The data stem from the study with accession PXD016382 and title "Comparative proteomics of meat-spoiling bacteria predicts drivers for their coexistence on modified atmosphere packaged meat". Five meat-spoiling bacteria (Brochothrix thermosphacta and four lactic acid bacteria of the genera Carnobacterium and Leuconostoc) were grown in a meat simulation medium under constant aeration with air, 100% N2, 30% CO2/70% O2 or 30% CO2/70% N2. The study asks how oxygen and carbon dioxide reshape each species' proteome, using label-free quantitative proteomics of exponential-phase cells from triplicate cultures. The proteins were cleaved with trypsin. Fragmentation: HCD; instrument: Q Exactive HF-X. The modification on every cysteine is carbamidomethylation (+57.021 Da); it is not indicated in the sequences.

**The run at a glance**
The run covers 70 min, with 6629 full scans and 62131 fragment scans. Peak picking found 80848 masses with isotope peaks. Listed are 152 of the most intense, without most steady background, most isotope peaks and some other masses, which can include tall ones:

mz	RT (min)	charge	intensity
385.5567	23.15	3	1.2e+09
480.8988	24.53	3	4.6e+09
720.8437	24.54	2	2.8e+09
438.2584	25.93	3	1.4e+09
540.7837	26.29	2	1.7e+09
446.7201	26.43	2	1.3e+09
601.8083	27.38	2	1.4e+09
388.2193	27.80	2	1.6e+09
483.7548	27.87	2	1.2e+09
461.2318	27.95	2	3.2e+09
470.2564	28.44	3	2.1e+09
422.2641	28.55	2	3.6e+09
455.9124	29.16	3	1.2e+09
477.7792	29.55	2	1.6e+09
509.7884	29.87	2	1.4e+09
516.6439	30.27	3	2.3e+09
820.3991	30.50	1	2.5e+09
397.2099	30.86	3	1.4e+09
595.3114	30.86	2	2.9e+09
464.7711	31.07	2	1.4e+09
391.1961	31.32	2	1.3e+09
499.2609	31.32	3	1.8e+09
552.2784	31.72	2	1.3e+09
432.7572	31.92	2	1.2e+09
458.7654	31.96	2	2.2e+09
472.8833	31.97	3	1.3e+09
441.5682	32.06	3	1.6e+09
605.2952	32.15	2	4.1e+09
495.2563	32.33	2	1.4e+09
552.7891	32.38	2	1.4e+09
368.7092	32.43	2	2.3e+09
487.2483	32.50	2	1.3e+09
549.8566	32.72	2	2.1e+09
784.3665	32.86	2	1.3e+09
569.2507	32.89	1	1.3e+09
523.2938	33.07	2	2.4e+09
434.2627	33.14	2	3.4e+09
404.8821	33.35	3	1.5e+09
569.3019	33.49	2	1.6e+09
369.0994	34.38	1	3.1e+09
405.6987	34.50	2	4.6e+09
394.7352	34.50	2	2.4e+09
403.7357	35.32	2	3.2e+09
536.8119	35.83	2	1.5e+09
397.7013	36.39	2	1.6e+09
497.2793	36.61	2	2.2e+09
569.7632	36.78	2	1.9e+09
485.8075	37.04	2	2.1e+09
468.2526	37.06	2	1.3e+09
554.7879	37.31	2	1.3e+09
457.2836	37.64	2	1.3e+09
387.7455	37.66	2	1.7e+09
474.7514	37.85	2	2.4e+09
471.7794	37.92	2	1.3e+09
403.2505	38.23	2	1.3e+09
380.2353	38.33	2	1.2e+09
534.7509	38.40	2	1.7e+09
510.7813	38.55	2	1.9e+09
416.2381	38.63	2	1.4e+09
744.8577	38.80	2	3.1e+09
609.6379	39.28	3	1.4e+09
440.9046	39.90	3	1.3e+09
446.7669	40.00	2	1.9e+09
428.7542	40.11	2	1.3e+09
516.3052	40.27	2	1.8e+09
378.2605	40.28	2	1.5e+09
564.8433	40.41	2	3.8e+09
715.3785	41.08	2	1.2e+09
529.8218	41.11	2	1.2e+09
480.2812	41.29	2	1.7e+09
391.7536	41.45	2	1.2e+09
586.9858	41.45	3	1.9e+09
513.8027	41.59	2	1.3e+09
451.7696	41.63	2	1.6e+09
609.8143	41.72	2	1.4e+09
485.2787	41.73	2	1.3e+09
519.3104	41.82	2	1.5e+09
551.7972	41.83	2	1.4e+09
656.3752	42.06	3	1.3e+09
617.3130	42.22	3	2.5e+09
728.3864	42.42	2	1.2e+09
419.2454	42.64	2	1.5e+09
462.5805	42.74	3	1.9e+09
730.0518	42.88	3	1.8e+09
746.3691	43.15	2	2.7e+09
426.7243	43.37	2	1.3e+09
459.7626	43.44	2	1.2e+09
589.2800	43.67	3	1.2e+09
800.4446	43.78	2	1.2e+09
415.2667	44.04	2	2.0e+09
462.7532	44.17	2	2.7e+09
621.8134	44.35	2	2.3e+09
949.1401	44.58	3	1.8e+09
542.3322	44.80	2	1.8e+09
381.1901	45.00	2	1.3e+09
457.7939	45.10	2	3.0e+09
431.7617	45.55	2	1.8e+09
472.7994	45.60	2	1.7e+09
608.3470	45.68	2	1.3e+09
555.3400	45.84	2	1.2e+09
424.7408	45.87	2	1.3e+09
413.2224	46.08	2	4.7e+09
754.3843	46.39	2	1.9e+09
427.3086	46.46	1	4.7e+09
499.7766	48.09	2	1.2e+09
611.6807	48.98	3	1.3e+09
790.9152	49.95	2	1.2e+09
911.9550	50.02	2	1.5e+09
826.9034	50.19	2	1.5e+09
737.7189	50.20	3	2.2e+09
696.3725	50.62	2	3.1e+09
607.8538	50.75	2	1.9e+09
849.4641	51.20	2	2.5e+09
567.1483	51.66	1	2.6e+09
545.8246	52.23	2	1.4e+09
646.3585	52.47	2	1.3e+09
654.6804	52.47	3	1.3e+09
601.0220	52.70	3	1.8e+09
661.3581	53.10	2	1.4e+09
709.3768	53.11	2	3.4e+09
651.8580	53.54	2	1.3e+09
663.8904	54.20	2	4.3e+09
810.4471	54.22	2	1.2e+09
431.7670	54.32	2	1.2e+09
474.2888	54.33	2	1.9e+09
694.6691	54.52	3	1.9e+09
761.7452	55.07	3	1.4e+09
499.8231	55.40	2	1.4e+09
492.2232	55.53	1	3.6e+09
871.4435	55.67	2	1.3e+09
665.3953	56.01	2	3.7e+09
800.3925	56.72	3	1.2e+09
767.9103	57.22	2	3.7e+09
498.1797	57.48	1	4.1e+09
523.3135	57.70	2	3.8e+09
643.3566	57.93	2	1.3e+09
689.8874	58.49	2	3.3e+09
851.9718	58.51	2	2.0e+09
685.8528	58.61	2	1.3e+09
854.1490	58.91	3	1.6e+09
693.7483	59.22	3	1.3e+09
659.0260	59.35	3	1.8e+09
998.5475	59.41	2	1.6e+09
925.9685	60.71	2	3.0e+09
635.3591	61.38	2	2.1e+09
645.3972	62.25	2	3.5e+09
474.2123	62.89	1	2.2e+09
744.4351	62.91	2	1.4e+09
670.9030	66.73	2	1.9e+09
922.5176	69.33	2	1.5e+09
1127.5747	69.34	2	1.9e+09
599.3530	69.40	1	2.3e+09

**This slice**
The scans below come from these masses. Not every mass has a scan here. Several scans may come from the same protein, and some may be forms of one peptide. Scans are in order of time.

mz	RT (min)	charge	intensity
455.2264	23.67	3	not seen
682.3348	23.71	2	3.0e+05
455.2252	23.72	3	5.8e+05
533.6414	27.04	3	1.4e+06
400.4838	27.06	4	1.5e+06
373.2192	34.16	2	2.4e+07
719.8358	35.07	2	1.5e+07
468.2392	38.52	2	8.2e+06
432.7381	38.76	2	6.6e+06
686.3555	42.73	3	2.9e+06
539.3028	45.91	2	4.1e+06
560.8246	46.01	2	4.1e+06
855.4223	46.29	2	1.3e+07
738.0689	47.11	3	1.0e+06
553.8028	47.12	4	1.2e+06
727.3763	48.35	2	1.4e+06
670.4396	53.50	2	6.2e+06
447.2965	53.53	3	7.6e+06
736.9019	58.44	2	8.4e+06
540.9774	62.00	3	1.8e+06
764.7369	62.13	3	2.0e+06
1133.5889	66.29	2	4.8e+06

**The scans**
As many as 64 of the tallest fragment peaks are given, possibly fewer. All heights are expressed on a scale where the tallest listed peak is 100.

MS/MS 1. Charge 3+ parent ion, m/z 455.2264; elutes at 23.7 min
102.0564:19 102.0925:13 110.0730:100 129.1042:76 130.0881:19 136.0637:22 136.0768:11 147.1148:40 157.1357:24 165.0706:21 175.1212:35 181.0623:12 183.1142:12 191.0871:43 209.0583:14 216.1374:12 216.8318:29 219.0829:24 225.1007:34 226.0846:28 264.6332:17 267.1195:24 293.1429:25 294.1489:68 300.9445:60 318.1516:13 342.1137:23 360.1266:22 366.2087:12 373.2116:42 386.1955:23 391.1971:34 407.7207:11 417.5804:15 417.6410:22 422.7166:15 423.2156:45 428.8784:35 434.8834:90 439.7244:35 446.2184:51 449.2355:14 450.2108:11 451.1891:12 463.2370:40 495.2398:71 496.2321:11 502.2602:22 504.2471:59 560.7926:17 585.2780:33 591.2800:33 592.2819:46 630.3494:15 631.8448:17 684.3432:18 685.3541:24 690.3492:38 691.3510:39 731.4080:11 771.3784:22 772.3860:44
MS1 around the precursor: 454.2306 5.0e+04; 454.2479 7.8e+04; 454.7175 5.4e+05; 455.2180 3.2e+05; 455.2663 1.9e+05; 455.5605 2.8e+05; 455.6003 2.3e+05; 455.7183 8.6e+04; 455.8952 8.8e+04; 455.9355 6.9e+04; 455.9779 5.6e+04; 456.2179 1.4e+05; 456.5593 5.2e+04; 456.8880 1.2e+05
Fragment annotation: a1 = 102.0564, y1-H2O = 129.1042, y1-NH3 = 130.0881, y1 = 147.1148, b2-H2O = 226.0846, y6++ = 366.2087, y3 = 373.2116, y7++ = 439.7244, y8-H2O++ = 495.2398, b8++ = 496.2321, y4 = 502.2602, y8++ = 504.2471, y9++ = 560.7926, y5 = 630.3494, y6 = 731.4080
Leading candidate: ENIEM(+15.99)TKEPEK - 99%
From: 16S rRNA (Guanine(966)-N(2))-methyltransferase RsmD (rsmD, A0AAW9K7Z3)

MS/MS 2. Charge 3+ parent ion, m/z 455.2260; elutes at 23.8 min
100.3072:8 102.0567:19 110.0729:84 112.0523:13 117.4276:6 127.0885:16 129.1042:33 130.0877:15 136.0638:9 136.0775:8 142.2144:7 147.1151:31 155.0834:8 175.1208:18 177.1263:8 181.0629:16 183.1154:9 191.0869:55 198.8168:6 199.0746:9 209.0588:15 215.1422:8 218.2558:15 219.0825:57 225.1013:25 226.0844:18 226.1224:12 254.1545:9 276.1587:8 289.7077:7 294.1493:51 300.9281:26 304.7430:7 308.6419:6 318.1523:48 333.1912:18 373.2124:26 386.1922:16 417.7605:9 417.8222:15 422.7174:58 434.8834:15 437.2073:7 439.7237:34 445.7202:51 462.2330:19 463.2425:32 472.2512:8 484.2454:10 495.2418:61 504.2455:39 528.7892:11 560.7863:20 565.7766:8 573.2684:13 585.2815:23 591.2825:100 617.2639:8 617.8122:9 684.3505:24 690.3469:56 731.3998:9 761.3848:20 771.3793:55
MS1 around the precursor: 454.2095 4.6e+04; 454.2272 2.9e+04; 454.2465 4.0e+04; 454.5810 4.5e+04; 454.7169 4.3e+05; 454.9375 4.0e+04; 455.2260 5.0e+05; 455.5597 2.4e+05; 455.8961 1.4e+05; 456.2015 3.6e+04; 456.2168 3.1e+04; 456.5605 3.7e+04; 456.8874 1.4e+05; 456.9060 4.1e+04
The same precursor as scan 1 and at about the same time. The peaks in common include scan 1's y1, y3, y6, y7++, y8++ and y9++.
Fragment annotation: a1 = 102.0567, y1-H2O = 129.1042, y1-NH3 = 130.0877, y1 = 147.1151, b2-H2O = 226.0844, y2 = 276.1587, y3 = 373.2124, y7++ = 439.7237, y4-H2O = 484.2454, y8-H2O++ = 495.2418, y8++ = 504.2455, y9-CH4SO++ = 528.7892, y9++ = 560.7863, y10++ = 617.8122, y6 = 731.3998
Leading candidate: ENIEM(+15.99)TKEPEK - 99%
From: 16S rRNA (Guanine(966)-N(2))-methyltransferase RsmD (rsmD, A0AAW9K7Z3)
Likely interfering peptide: M(+15.99)AVEETGR, 2+, precursor 454.72. Ions: y1 = 175.1208, b2 = 219.0825, b3 = 318.1523, y3 = 333.1912, y4 = 462.2330, y5 = 591.2825, y6 = 690.3469, y7 = 761.3848

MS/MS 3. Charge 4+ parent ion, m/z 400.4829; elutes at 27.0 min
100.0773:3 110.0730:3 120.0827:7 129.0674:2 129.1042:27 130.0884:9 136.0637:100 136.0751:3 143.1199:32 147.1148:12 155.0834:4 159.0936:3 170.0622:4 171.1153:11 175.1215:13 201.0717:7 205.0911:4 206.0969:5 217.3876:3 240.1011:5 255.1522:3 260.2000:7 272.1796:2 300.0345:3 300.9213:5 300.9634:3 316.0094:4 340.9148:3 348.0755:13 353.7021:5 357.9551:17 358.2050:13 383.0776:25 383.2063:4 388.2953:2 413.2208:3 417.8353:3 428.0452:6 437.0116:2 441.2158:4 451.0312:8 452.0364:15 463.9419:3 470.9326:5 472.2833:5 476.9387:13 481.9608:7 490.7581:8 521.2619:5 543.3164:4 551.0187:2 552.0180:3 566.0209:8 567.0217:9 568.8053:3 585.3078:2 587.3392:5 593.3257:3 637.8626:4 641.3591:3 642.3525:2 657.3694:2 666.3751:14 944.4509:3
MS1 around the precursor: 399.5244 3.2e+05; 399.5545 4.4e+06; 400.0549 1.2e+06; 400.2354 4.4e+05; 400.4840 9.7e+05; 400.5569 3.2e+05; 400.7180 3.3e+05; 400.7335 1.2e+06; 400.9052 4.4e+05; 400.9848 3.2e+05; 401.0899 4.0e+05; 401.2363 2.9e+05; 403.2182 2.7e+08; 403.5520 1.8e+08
Fragment annotation: y1-H2O = 129.1042, y1-NH3 = 130.0884, a2 = 143.1199, y1 = 147.1148, b2 = 171.1153, y2 = 260.2000, y13++++ = 357.9551, y13++++ 13C = 358.2050, y3 = 388.2953, y13+++ = 476.9387, y10++ = 587.3392, y11++ = 637.8626, y12-H2O++ = 657.3694, y12++ = 666.3751
Leading candidate: AVPGTNTRPTTDKIK - 98%
From: 16S rRNA (Guanine(966)-N(2))-methyltransferase RsmD (rsmD, A0AAW9K7Z3)

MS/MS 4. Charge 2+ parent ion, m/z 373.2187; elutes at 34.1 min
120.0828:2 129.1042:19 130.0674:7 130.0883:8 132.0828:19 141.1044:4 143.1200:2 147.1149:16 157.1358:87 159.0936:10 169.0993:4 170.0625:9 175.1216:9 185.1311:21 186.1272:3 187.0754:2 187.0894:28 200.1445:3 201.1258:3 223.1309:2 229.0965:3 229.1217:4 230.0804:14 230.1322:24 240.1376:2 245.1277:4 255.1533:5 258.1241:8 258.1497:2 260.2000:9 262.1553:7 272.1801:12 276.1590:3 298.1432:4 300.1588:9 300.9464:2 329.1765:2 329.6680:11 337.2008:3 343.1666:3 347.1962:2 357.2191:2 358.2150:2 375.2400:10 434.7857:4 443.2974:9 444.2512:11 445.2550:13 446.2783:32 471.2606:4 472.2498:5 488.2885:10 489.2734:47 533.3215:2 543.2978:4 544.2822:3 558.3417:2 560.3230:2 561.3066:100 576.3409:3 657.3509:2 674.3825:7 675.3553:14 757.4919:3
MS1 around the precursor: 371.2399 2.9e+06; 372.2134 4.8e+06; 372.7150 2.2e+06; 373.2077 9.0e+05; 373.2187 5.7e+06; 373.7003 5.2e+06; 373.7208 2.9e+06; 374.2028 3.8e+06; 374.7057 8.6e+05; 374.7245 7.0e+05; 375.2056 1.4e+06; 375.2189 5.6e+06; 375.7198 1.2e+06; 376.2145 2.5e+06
Fragment annotation: a2 = 157.1358, y1 = 175.1216, b2 = 185.1311, int(DA) = 187.0754, int(LS) = 201.1258, int(LD) = 229.1217, y2-NH3 = 245.1277, y2 = 262.1553, b3 = 300.1588, y3-NH3 = 358.2150, y3 = 375.2400, y4 = 446.2783, y5-H2O = 543.2978, y5-NH3 = 544.2822, y5 = 561.3066
Leading candidate: ALDALSR - 99%
From: 16S rRNA (Guanine(966)-N(2))-methyltransferase RsmD (rsmD, A0AAW9K7Z3)

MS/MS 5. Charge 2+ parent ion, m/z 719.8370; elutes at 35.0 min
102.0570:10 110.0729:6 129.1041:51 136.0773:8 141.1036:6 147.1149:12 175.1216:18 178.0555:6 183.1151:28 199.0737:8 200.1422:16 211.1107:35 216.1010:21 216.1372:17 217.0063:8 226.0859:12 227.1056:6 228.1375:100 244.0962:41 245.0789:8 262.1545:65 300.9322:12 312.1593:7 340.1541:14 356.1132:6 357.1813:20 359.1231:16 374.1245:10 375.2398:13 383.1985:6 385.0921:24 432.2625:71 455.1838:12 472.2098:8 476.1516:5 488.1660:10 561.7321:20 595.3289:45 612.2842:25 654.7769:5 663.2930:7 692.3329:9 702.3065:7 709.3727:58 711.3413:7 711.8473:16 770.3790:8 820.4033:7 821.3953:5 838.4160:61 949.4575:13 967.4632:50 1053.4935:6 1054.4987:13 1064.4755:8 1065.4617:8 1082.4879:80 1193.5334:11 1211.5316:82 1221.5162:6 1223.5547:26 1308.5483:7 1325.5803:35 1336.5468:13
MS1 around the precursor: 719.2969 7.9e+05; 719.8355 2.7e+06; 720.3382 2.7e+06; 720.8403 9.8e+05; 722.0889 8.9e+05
Fragment annotation: Imm-E = 102.0570, Imm-Y = 136.0773, y1 = 175.1216, a2 = 200.1422, b2-NH3 = 211.1107, int(NE-CO) = 216.1010, int(NE-H2O) = 226.0859, b2 = 228.1375, int(NE) = 244.0962, int(ED) = 245.0789, y2 = 262.1545, b3-NH3 = 340.1541, int(EDE-H2O) = 356.1132, b3 = 357.1813, int(NED) = 359.1231, int(EDE) = 374.1245, y3 = 375.2398, y4 = 432.2625, b4-NH3 = 455.1838, b4 = 472.2098, int(NEDE) = 488.1660, y5 = 595.3289, y11-NH3++ = 654.7769, y11++ = 663.2930, y6 = 709.3727, y7-H2O = 820.4033, y7-NH3 = 821.3953, y7 = 838.4160, y8-H2O = 949.4575, y8 = 967.4632, y9-H2O = 1064.4755, y9-NH3 = 1065.4617, y9 = 1082.4879, y10-H2O = 1193.5334, y10 = 1211.5316, y11-NH3 = 1308.5483, y11 = 1325.5803
Leading candidate: INEDEENYGISR - 99%
From: Putative pre-16S rRNA nuclease (ruvX, A0AAW9K9L0)

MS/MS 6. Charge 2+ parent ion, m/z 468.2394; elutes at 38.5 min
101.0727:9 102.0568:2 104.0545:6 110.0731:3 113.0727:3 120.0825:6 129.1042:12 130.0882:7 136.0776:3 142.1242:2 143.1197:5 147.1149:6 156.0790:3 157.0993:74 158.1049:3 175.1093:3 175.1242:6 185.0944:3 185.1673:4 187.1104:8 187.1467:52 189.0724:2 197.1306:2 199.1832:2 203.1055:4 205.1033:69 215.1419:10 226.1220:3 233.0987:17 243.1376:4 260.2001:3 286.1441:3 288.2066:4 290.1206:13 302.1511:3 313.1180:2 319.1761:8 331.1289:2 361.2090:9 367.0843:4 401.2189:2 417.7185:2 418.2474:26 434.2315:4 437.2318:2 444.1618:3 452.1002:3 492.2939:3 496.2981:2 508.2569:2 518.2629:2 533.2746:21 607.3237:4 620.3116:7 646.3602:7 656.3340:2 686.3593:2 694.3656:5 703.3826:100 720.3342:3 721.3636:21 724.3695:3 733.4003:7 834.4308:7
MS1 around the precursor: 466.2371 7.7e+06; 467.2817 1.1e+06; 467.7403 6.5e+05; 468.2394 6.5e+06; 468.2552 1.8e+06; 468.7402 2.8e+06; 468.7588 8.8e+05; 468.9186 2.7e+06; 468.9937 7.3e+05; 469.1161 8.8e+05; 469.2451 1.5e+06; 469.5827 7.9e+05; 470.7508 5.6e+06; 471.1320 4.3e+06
Fragment annotation: Imm-M = 104.0545, int(VG-CO) = 129.1042, int(VG) = 157.0993, int(MG) = 189.0724, a2 = 205.1033, b2 = 233.0987, int(GLD) = 286.1441, b3 = 290.1206, y3-NH3 = 302.1511, y3 = 319.1761, y4-NH3 = 401.2189, y8++ = 417.7185, y4 = 418.2474, y5 = 533.2746, y6 = 646.3602, y7-NH3 = 686.3593, y7 = 703.3826, y8 = 834.4308
Leading candidate: TMGLDVGSR - 99%
From: Putative pre-16S rRNA nuclease (ruvX, A0AAW9K9L0)

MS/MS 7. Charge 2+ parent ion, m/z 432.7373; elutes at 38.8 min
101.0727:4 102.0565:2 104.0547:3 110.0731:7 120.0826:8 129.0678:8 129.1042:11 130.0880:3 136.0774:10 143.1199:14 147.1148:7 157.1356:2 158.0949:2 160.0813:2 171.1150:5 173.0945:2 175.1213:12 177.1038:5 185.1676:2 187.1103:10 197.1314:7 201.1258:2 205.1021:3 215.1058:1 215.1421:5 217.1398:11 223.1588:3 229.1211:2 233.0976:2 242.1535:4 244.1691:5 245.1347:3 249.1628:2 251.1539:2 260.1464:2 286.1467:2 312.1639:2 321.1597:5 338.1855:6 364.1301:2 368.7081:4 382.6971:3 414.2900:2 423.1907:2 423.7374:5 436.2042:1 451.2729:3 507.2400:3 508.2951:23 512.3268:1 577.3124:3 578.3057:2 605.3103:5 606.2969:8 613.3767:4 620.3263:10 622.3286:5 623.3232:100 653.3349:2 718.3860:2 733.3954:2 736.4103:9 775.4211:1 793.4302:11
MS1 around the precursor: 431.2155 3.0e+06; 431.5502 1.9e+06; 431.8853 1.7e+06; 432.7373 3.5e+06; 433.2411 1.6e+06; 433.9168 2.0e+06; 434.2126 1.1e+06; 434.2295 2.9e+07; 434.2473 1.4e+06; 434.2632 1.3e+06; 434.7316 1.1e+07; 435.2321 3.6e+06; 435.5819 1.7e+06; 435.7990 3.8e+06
Fragment annotation: a2 = 101.0727, b2 = 129.0678, Imm-Y = 136.0774, int(GL-CO) = 143.1199, y1-NH3 = 158.0949, int(GL) = 171.1150, y1 = 175.1213, int(LN(+0.98)-CO) = 201.1258, int(LN(+0.98)) = 229.1211, b3 = 242.1535, y5++ = 312.1639, y2-NH3 = 321.1597, y2 = 338.1855, y6++ = 368.7081, parent-H2O++ = 423.7374, y3 = 451.2729, y4 = 508.2951, y5-NH3 = 606.2969, y5 = 623.3232, y6 = 736.4103, y7 = 793.4302
Leading candidate: AGLN(+0.98)GLYR - 99%
From: Bacteriocin immunity protein (RAK27_07860, A0AAW9JY77)

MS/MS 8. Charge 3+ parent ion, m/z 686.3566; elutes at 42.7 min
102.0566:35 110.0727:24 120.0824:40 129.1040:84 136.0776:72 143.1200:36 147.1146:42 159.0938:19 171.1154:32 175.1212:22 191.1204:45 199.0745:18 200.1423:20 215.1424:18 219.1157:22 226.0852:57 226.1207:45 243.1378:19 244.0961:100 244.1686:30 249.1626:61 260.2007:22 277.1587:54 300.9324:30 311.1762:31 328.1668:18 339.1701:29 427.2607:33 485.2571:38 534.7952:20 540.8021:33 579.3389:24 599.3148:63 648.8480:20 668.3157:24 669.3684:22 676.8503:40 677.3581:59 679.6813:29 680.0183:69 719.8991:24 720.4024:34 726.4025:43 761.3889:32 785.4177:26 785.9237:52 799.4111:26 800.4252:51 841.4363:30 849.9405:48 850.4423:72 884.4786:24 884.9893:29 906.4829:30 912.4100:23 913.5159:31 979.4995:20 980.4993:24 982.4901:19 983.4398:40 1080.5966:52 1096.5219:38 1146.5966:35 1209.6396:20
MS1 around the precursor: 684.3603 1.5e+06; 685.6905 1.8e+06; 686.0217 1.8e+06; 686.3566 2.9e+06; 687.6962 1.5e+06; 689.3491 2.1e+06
Fragment annotation: a1 = 102.0566, Imm-F = 120.0824, Imm-Y = 136.0776, y1 = 175.1212, b2-H2O = 226.0852, b2 = 244.0961, b3-H2O = 339.1701, y8++ = 540.8021, y10++ = 669.3684, parent-H2O+++ = 679.6813, parent-NH3+++ = 680.0183, y11++ = 719.8991, y11++ 13C = 720.4024, y5 = 726.4025, y12++ = 785.4177, y12++ 13C = 785.9237, y13++ = 849.9405, y13++ 13C = 850.4423, y14++ = 906.4829, y8 = 1080.5966, y9 = 1209.6396
Leading candidate: ENIEMTKEPEKFQLYR via the M+2 peak - 99%
From: 16S rRNA (Guanine(966)-N(2))-methyltransferase RsmD (rsmD, A0AAW9K7Z3)

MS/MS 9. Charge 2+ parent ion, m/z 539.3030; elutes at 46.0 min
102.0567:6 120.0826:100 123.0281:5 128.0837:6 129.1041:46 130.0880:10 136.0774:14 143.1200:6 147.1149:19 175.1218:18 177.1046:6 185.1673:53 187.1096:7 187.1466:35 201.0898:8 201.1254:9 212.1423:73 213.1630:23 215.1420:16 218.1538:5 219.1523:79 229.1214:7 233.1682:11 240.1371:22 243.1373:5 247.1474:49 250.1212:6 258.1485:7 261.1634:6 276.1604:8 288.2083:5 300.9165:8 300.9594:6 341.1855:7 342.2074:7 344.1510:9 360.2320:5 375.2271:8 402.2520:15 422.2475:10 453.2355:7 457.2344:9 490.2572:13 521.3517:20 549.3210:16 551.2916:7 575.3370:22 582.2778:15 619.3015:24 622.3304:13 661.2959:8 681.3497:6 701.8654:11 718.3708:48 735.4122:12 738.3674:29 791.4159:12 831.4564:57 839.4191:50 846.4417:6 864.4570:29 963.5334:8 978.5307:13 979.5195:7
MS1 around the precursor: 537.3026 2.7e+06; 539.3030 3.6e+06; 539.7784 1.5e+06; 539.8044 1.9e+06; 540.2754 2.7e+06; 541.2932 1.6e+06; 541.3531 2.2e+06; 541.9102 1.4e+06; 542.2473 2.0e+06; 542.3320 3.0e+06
Fragment annotation: Imm-E = 102.0567, Imm-F = 120.0826, y1-H2O = 129.1041, y1-NH3 = 130.0880, y1 = 147.1149, a2 = 219.1523, b2 = 247.1474, y2-H2O = 258.1485, y2 = 276.1604, int(VED) = 344.1510, b3 = 360.2320, y3 = 375.2271, int(IVED) = 457.2344, y4 = 490.2572, y5 = 619.3015, y6 = 718.3708, y7 = 831.4564, y8 = 978.5307
Leading candidate: VFIVEDVEK - 99%
From: DNA polymerase III subunit delta (holB, A0AAW9K3R7)
Likely interfering peptide: IVELAEGFAK, 2+, precursor 538.81. Ions: b2 = 213.1630, y2 = 218.1538, b3 = 342.2074, y4 = 422.2475, y5 = 551.2916, y6 = 622.3304, y7 = 735.4122, y8 = 864.4570, y9 = 963.5334

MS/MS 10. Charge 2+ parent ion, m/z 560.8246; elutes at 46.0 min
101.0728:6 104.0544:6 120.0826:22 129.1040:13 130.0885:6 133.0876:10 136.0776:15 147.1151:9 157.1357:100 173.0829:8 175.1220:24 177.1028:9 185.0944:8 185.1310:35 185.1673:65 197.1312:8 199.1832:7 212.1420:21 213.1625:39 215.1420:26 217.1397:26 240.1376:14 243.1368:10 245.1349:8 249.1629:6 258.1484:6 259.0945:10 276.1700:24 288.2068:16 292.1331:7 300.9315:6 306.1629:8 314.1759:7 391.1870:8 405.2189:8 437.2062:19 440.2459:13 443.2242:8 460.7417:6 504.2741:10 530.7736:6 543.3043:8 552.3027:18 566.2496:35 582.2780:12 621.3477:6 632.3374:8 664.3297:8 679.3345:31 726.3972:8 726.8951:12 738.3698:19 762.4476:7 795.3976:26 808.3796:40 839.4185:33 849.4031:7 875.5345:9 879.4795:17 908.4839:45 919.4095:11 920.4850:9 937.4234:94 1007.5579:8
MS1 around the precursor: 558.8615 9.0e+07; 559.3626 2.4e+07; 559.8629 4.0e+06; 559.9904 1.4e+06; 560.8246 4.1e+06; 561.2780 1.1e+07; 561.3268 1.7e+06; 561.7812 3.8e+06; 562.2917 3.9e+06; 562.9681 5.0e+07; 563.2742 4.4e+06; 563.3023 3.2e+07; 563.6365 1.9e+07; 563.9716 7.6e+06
Fragment annotation: Imm-Q = 101.0728, y1-H2O = 129.1040, y1-NH3 = 130.0885, Imm-Y = 136.0776, y1 = 147.1151, a2 = 185.1673, b2 = 213.1625, y2-H2O = 258.1484, y3 = 391.1870, int(IYQ) = 405.2189, y4 = 504.2741, y5 = 632.3374, y6 = 795.3976, y7 = 908.4839, y8 = 1007.5579
Leading candidate: IVIYQLDEK - 99%
From: 16S rRNA (Guanine(966)-N(2))-methyltransferase RsmD (rsmD, A0AAW9K7Z3)
Likely interfering peptide: AIEEIEMMR, 2+, precursor 561.28. Ions: y1 = 175.1220, b2 = 185.1310, y2 = 306.1629, b3 = 314.1759, y3 = 437.2062, y4 = 566.2496, y5 = 679.3345, y6 = 808.3796, y7 = 937.4234

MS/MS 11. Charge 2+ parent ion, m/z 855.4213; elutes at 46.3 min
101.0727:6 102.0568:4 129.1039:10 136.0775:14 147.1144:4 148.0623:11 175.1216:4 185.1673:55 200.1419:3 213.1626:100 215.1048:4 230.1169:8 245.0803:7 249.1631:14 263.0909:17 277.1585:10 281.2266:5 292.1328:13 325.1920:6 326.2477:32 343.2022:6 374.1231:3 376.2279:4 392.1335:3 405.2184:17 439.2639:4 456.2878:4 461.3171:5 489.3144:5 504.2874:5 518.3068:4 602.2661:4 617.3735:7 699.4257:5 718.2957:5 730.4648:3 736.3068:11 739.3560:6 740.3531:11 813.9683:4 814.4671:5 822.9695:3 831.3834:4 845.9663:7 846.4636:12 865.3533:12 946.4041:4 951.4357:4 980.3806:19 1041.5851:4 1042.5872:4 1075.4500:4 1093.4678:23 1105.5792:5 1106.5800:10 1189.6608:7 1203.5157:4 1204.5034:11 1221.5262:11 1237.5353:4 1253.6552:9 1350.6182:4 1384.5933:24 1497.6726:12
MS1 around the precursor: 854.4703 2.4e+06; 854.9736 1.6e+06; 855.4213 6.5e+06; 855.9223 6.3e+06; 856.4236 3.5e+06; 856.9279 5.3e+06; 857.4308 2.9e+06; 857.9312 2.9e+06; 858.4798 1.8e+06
Compared with scan 10, the neutral mass is about 589.19 Da heavier. Recurring here: scan 10's b2. Shifted by that mass: that scan's y1 to 736.3068 (y6 here), y3 to 980.3806 (y8 here), y4 to 1093.4678 (y9 here), y5 to 1221.5262 (y10 here), y6 to 1384.5933 (y11 here).
Fragment annotation: Imm-Q = 101.0727, Imm-E = 102.0568, Imm-Y = 136.0775, y1 = 148.0623, a2 = 185.1673, b2 = 213.1626, y2-H2O = 245.0803, int(IY-CO) = 249.1631, y2 = 263.0909, int(IY) = 277.1585, int(YQ) = 292.1328, b3 = 326.2477, y3-H2O = 374.1231, int(VIY) = 376.2279, y3 = 392.1335, int(IYQ) = 405.2184, a4 = 461.3171, b4 = 489.3144, int(VIYQ) = 504.2874, int(IYQL) = 518.3068, y10-H2O++ = 602.2661, b5 = 617.3735, y6-H2O = 718.2957, b6 = 730.4648, y6 = 736.3068, y7 = 865.3533, y8 = 980.3806, y9-H2O = 1075.4500, y9 = 1093.4678, b10 = 1189.6608, y10-H2O = 1203.5157, y10-NH3 = 1204.5034, y10 = 1221.5262, y11 = 1384.5933, y12 = 1497.6726
Leading candidate: IVIYQLDEKSEEDE - 99%
From: 16S rRNA (Guanine(966)-N(2))-methyltransferase RsmD (rsmD, A0AAW9K7Z3)
Likely interfering peptide: QTLLFSATM(+15.99)PDAIKR, 2+, precursor 854.47. Ions: y1 = 175.1216, b2 = 230.1169, b3 = 343.2022, b4 = 456.2878, y6 = 699.4257, y7 = 846.4636, y10 = 1105.5792

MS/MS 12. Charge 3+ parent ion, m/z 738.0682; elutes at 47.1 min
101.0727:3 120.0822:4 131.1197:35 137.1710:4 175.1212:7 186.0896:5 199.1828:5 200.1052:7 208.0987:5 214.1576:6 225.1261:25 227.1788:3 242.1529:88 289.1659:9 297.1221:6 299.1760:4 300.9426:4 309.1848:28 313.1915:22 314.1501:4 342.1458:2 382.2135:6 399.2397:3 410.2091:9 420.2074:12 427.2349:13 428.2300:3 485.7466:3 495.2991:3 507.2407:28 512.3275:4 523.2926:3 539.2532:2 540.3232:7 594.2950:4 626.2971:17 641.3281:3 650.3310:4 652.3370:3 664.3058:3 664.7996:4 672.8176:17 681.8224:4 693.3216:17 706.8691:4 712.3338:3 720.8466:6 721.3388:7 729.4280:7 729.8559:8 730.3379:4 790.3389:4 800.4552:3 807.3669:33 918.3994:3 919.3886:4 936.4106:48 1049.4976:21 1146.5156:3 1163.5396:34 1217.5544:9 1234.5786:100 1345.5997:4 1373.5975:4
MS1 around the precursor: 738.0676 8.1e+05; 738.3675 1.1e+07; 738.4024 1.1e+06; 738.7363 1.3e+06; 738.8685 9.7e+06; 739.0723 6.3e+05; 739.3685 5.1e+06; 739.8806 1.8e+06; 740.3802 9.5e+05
Fragment annotation: Imm-Q = 101.0727, a2 = 199.1828, b2 = 227.1788, b7++ = 428.2300, b8++ = 485.7466, b11-H2O++ = 641.3281, b11++ = 650.3310, b12++ = 706.8691, y7 = 729.4280, y8 = 800.4552
Leading candidate: ILEHQHPDVTELAPDGLSIK - 90%
From: DNA polymerase III subunit delta (holB, A0AAW9K3R7)
Likely interfering peptide: IQANLENWSMNR, 2+, precursor 738.37. Ions: y1 = 175.1212, b2 = 242.1529, y2 = 289.1659, b3 = 313.1915, y3 = 420.2074, b4 = 427.2349, y4 = 507.2407, b5 = 540.3232, y5 = 693.3216, y6 = 807.3669, y7 = 936.4106, y8 = 1049.4976, y9 = 1163.5396, y10 = 1234.5786

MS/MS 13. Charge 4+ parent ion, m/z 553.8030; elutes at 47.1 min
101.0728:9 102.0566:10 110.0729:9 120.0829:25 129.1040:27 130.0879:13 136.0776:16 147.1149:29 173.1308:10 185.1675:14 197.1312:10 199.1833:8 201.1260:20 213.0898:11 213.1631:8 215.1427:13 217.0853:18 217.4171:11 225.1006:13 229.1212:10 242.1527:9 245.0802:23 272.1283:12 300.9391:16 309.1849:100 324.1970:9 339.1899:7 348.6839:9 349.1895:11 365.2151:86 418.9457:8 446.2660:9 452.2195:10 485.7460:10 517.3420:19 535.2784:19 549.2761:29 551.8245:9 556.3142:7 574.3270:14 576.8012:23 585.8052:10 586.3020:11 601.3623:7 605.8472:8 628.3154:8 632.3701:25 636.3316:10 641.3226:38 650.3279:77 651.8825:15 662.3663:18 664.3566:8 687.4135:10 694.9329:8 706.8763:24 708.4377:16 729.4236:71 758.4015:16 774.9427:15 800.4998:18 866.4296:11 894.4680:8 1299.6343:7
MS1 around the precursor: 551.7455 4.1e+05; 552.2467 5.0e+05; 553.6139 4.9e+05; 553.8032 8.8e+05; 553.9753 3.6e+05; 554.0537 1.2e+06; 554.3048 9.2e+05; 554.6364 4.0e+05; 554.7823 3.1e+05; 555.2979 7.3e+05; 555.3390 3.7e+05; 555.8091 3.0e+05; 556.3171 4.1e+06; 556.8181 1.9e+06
Same neutral mass as scan 12, at another charge and at about the same time. Recurring here: that scan's b8++, b11++, b12++ and y7.
Fragment annotation: Imm-Q = 101.0728, Imm-E = 102.0566, Imm-H = 110.0729, y1-H2O = 129.1040, y1-NH3 = 130.0879, y1 = 147.1149, a2 = 199.1833, y7++ = 365.2151, b8++ = 485.7460, y5 = 517.3420, b9++ = 535.2784, b10-H2O++ = 576.8012, b10++ = 585.8052, b10++ 13C = 586.3020, y6 = 632.3701, b11-H2O++ = 641.3226, b11++ = 650.3279, b12++ = 706.8763, y7 = 729.4236, b6 = 758.4015, b11 = 1299.6343
Leading candidate: ILEHQHPDVTELAPDGLSIK - 90%
From: DNA polymerase III subunit delta (holB, A0AAW9K3R7)

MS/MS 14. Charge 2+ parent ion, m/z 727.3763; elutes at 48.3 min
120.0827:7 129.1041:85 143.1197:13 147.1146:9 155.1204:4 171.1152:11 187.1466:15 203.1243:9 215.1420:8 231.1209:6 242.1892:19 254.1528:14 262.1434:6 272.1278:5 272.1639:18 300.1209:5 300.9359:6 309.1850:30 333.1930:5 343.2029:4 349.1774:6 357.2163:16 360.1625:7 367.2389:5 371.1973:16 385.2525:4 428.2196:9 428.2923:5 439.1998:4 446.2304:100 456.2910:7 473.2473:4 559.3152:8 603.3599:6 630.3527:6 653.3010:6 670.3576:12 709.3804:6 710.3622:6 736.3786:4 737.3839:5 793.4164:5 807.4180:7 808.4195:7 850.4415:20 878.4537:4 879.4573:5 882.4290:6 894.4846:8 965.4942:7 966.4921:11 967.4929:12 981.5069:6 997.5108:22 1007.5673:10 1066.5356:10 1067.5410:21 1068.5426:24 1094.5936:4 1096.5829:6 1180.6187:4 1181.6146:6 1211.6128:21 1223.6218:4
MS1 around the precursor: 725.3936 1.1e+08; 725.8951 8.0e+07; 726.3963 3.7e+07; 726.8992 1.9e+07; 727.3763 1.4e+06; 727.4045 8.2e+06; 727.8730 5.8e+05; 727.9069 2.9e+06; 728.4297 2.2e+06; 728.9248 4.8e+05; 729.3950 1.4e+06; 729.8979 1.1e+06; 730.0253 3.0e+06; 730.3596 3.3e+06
Fragment annotation: y1-H2O = 129.1041, y1 = 147.1146, a2 = 203.1243, b2 = 231.1209, b3 = 360.1625, b4 = 473.2473, y7 = 882.4290, y8 = 981.5069, y9 = 1094.5936, y10 = 1223.6218
Leading candidate: VMELVQEYEVSK - 90%
From: Putative pre-16S rRNA nuclease (ruvX, A0AAW9K9L0)

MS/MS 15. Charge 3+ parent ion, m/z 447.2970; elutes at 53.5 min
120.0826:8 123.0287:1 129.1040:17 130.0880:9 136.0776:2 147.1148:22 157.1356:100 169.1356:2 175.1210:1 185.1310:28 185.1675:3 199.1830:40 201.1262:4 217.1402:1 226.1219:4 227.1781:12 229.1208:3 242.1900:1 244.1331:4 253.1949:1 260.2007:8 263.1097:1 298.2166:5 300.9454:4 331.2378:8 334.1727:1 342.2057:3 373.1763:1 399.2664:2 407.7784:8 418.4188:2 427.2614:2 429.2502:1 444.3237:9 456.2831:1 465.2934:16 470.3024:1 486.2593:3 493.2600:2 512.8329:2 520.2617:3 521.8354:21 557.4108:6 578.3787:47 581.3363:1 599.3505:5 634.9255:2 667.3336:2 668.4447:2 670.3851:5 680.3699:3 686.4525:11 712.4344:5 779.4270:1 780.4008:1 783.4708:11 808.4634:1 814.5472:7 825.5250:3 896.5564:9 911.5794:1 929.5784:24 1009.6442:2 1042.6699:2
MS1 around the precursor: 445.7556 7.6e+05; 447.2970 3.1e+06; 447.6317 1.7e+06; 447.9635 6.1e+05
Fragment annotation: y1-H2O = 129.1040, y1-NH3 = 130.0880, y1 = 147.1148, a2 = 157.1356, b2 = 185.1310, int(IL-CO) = 199.1830, int(ID-CO) = 201.1262, int(IL) = 227.1781, int(ID) = 229.1208, y2-H2O = 242.1900, int(DK) = 244.1331, y2 = 260.2007, b3 = 298.2166, y3 = 331.2378, int(LID) = 342.2057, int(DKE) = 373.1763, y7-NH3++ = 399.2664, y7++ = 407.7784, int(EILA) = 427.2614, y4 = 444.3237, y8-H2O++ = 456.2831, y8++ = 465.2934, int(LIDK) = 470.3024, int(IDKE) = 486.2593, y9-H2O++ = 512.8329, y9++ = 521.8354, y5 = 557.4108, y10++ = 578.3787, y11++ = 634.9255, y6-H2O = 668.4447, y6 = 686.4525, b7 = 783.4708, y7 = 814.5472, b8 = 896.5564, y8 = 929.5784, b9 = 1009.6442, y9 = 1042.6699
Leading candidate: AILIDKEILAIK - 99%
From: 16S rRNA (Guanine(966)-N(2))-methyltransferase RsmD (rsmD, A0AAW9K7Z3)

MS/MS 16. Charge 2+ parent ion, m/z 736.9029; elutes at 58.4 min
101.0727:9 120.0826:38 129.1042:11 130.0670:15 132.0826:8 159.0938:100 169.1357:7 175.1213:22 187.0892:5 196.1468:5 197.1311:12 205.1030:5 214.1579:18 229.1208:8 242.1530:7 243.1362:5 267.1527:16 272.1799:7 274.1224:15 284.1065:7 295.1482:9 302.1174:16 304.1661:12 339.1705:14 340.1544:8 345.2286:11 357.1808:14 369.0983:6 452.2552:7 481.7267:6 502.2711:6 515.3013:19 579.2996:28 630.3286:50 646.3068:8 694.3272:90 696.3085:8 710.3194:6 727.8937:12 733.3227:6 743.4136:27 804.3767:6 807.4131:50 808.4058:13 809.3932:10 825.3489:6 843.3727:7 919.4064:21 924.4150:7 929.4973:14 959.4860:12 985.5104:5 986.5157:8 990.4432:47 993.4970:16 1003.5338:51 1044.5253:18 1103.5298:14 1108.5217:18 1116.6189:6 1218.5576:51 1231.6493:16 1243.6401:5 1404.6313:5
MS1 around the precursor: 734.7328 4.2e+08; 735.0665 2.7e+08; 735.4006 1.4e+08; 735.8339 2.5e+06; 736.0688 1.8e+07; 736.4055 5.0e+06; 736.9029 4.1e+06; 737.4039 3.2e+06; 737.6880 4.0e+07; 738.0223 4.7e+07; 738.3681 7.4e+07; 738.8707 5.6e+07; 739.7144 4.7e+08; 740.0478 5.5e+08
Fragment annotation: a1 = 101.0727, Imm-F = 120.0826, y1 = 175.1213, a2 = 214.1579, b2 = 242.1530, y2 = 304.1661, b3-H2O = 339.1705, b3-NH3 = 340.1544, b3 = 357.1808, b4-H2O = 452.2552, y8++ = 502.2711, y5 = 694.3272, parent-H2O++ = 727.8937, y6 = 807.4131, y8-NH3 = 986.5157, y8 = 1003.5338, y9 = 1116.6189, y10 = 1231.6493
Leading candidate: QIDLPVIFQDER - 99%
From: Putative pre-16S rRNA nuclease (ruvX, A0AAW9K9L0)
Likely interfering peptide: FFVDHSADAIDWLDSM(+15.99)GIR, 3+, precursor 737.68. Ions: b2 = 295.1482, y3 = 345.2286, y5 = 579.2996, b5 = 646.3068, b7 = 804.3767, b8 = 919.4064, b9 = 990.4432, y8 = 993.4970, b10 = 1103.5298, y9 = 1108.5217, b11 = 1218.5576

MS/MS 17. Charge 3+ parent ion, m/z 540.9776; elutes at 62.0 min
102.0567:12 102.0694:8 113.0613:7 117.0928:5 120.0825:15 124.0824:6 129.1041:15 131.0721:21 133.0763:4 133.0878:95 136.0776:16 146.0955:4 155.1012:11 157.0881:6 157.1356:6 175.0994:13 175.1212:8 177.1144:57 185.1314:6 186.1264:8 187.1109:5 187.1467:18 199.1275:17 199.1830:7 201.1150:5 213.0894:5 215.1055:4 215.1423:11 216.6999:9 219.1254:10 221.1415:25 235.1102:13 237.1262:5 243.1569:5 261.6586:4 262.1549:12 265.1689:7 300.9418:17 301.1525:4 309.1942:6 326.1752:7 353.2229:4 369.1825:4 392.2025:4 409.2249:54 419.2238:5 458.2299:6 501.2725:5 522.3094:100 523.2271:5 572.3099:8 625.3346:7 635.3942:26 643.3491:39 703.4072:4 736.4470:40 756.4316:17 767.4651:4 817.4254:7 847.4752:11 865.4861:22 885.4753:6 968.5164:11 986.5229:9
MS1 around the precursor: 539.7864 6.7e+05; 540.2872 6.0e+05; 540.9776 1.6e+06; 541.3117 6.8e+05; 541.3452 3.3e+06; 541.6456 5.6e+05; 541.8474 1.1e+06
Fragment annotation: Imm-E = 102.0567, Imm-F = 120.0825, int(AI-CO) = 157.1356, y1 = 175.1212, int(AI) = 185.1314, b2 = 186.1264, int(DV-CO) = 187.1109, int(TI-CO) = 187.1467, int(DV) = 215.1055, int(TI) = 215.1423, int(FS) = 235.1102, y4++ = 261.6586, y2 = 262.1549, b3 = 301.1525, y5-H2O++ = 309.1942, y3-NH3 = 392.2025, y3 = 409.2249, b5 = 501.2725, y4 = 522.3094, b6 = 572.3099, b7-H2O = 625.3346, y5 = 635.3942, b7 = 643.3491, y6 = 736.4470, b8 = 756.4316, y7-H2O = 847.4752, y7 = 865.4861, b9 = 885.4753, b10-H2O = 968.5164, b10 = 986.5229
Leading candidate: GKDVTAAIETILFSR - 99%
From: DNA polymerase III subunit delta (holB, A0AAW9K3R7)

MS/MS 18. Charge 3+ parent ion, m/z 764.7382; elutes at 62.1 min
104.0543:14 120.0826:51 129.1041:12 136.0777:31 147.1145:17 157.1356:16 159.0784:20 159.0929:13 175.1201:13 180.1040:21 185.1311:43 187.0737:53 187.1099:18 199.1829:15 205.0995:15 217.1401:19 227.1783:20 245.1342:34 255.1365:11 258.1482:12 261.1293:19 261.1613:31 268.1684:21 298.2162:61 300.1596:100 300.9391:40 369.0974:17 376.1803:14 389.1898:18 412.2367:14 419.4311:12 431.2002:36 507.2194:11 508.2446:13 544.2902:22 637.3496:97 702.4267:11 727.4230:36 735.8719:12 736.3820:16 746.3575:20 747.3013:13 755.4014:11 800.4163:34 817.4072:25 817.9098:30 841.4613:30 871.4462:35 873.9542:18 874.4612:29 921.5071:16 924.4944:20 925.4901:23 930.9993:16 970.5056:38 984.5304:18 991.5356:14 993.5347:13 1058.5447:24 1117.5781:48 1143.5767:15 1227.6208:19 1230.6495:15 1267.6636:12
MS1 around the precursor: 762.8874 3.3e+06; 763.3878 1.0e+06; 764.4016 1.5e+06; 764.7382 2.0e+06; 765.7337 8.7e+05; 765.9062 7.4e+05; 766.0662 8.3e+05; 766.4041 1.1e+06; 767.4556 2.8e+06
Fragment annotation: Imm-M = 104.0543, y1-H2O = 129.1041, Imm-Y = 136.0777, y1 = 147.1145, a2 = 159.0784, b2 = 187.0737, y2-NH3 = 258.1482, b3 = 300.1596, int(YPQ) = 389.1898, y3 = 412.2367, b4 = 431.2002, b5 = 544.2902, y5 = 637.3496, y13++ = 735.8719, y6 = 800.4163, y14++ = 817.4072, y14++ 13C = 817.9098, y7 = 871.4462, y15++ = 873.9542, y15++ 13C = 874.4612, y16-H2O++ = 921.5071, y8 = 984.5304, y10 = 1227.6208
Leading candidate: DALMLLYGSVDQLAYPQHQK via the M+2 peak - 99%
From: DNA polymerase III subunit delta (holB, A0AAW9K3R7)

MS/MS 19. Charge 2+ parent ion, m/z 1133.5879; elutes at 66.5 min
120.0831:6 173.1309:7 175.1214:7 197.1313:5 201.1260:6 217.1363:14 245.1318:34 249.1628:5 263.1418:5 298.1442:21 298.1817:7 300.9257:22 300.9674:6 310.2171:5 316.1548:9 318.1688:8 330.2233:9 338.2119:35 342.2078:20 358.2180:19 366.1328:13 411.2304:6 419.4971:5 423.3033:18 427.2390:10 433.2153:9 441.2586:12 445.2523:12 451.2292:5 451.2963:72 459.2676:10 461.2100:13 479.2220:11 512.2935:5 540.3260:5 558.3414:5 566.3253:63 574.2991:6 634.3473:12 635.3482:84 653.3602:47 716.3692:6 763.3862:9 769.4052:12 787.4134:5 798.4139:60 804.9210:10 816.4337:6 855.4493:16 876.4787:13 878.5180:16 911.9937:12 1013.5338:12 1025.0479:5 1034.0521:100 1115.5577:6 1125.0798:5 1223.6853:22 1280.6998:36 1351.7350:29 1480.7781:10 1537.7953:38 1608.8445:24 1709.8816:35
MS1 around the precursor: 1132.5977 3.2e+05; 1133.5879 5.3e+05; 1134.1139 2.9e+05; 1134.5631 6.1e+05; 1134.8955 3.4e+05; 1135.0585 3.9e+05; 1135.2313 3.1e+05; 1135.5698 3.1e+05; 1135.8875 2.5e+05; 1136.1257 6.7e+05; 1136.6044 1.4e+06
Fragment annotation: -
Leading candidate: unassigned

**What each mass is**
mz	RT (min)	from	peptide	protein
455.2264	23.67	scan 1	ENIEM(+15.99)TKEPEK	rsmD
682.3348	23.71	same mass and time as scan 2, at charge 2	ENIEM(+15.99)TKEPEK	rsmD
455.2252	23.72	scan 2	ENIEM(+15.99)TKEPEK	rsmD
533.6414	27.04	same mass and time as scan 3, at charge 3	AVPGTNTRPTTDKIK	rsmD
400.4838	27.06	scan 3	AVPGTNTRPTTDKIK	rsmD
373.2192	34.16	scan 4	ALDALSR	rsmD
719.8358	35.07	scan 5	INEDEENYGISR	ruvX
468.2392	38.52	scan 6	TMGLDVGSR	ruvX
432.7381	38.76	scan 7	AGLN(+0.98)GLYR	Bacteriocin immunity protein (A0AAW9JY77)
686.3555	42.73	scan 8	ENIEMTKEPEKFQLYR via the M+2 peak	rsmD
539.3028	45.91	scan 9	VFIVEDVEK	holB
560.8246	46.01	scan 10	IVIYQLDEK	rsmD
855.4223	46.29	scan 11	IVIYQLDEKSEEDE	rsmD
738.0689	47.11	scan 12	ILEHQHPDVTELAPDGLSIK	holB
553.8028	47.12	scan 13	ILEHQHPDVTELAPDGLSIK	holB
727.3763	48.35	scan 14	VMELVQEYEVSK	ruvX
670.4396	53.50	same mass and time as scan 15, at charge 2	AILIDKEILAIK	rsmD
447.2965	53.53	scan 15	AILIDKEILAIK	rsmD
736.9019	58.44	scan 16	QIDLPVIFQDER	ruvX
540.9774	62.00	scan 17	GKDVTAAIETILFSR	holB
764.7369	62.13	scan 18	DALMLLYGSVDQLAYPQHQK via the M+2 peak	holB
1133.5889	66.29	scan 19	not assigned	-

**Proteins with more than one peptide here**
- Scans 1, 2, 3, 4, 8, 10, 11 and 15: 7 peptides of 16S rRNA (Guanine(966)-N(2))-methyltransferase RsmD (rsmD, A0AAW9K7Z3). These scans cover residues 29-43, 81-92, 96-111, 117-123 and 191-204 of its 204 residues.
- Scans 5, 6, 14 and 16: 4 peptides of Putative pre-16S rRNA nuclease (ruvX, A0AAW9K9L0). These scans cover residues 3-11, 33-56 and 86-97 of its 140 residues.
- Scans 9, 12, 13, 17 and 18: 4 peptides of DNA polymerase III subunit delta (holB, A0AAW9K3R7). These scans cover residues 72-91, 113-121, 262-281 and 292-306 of its 331 residues.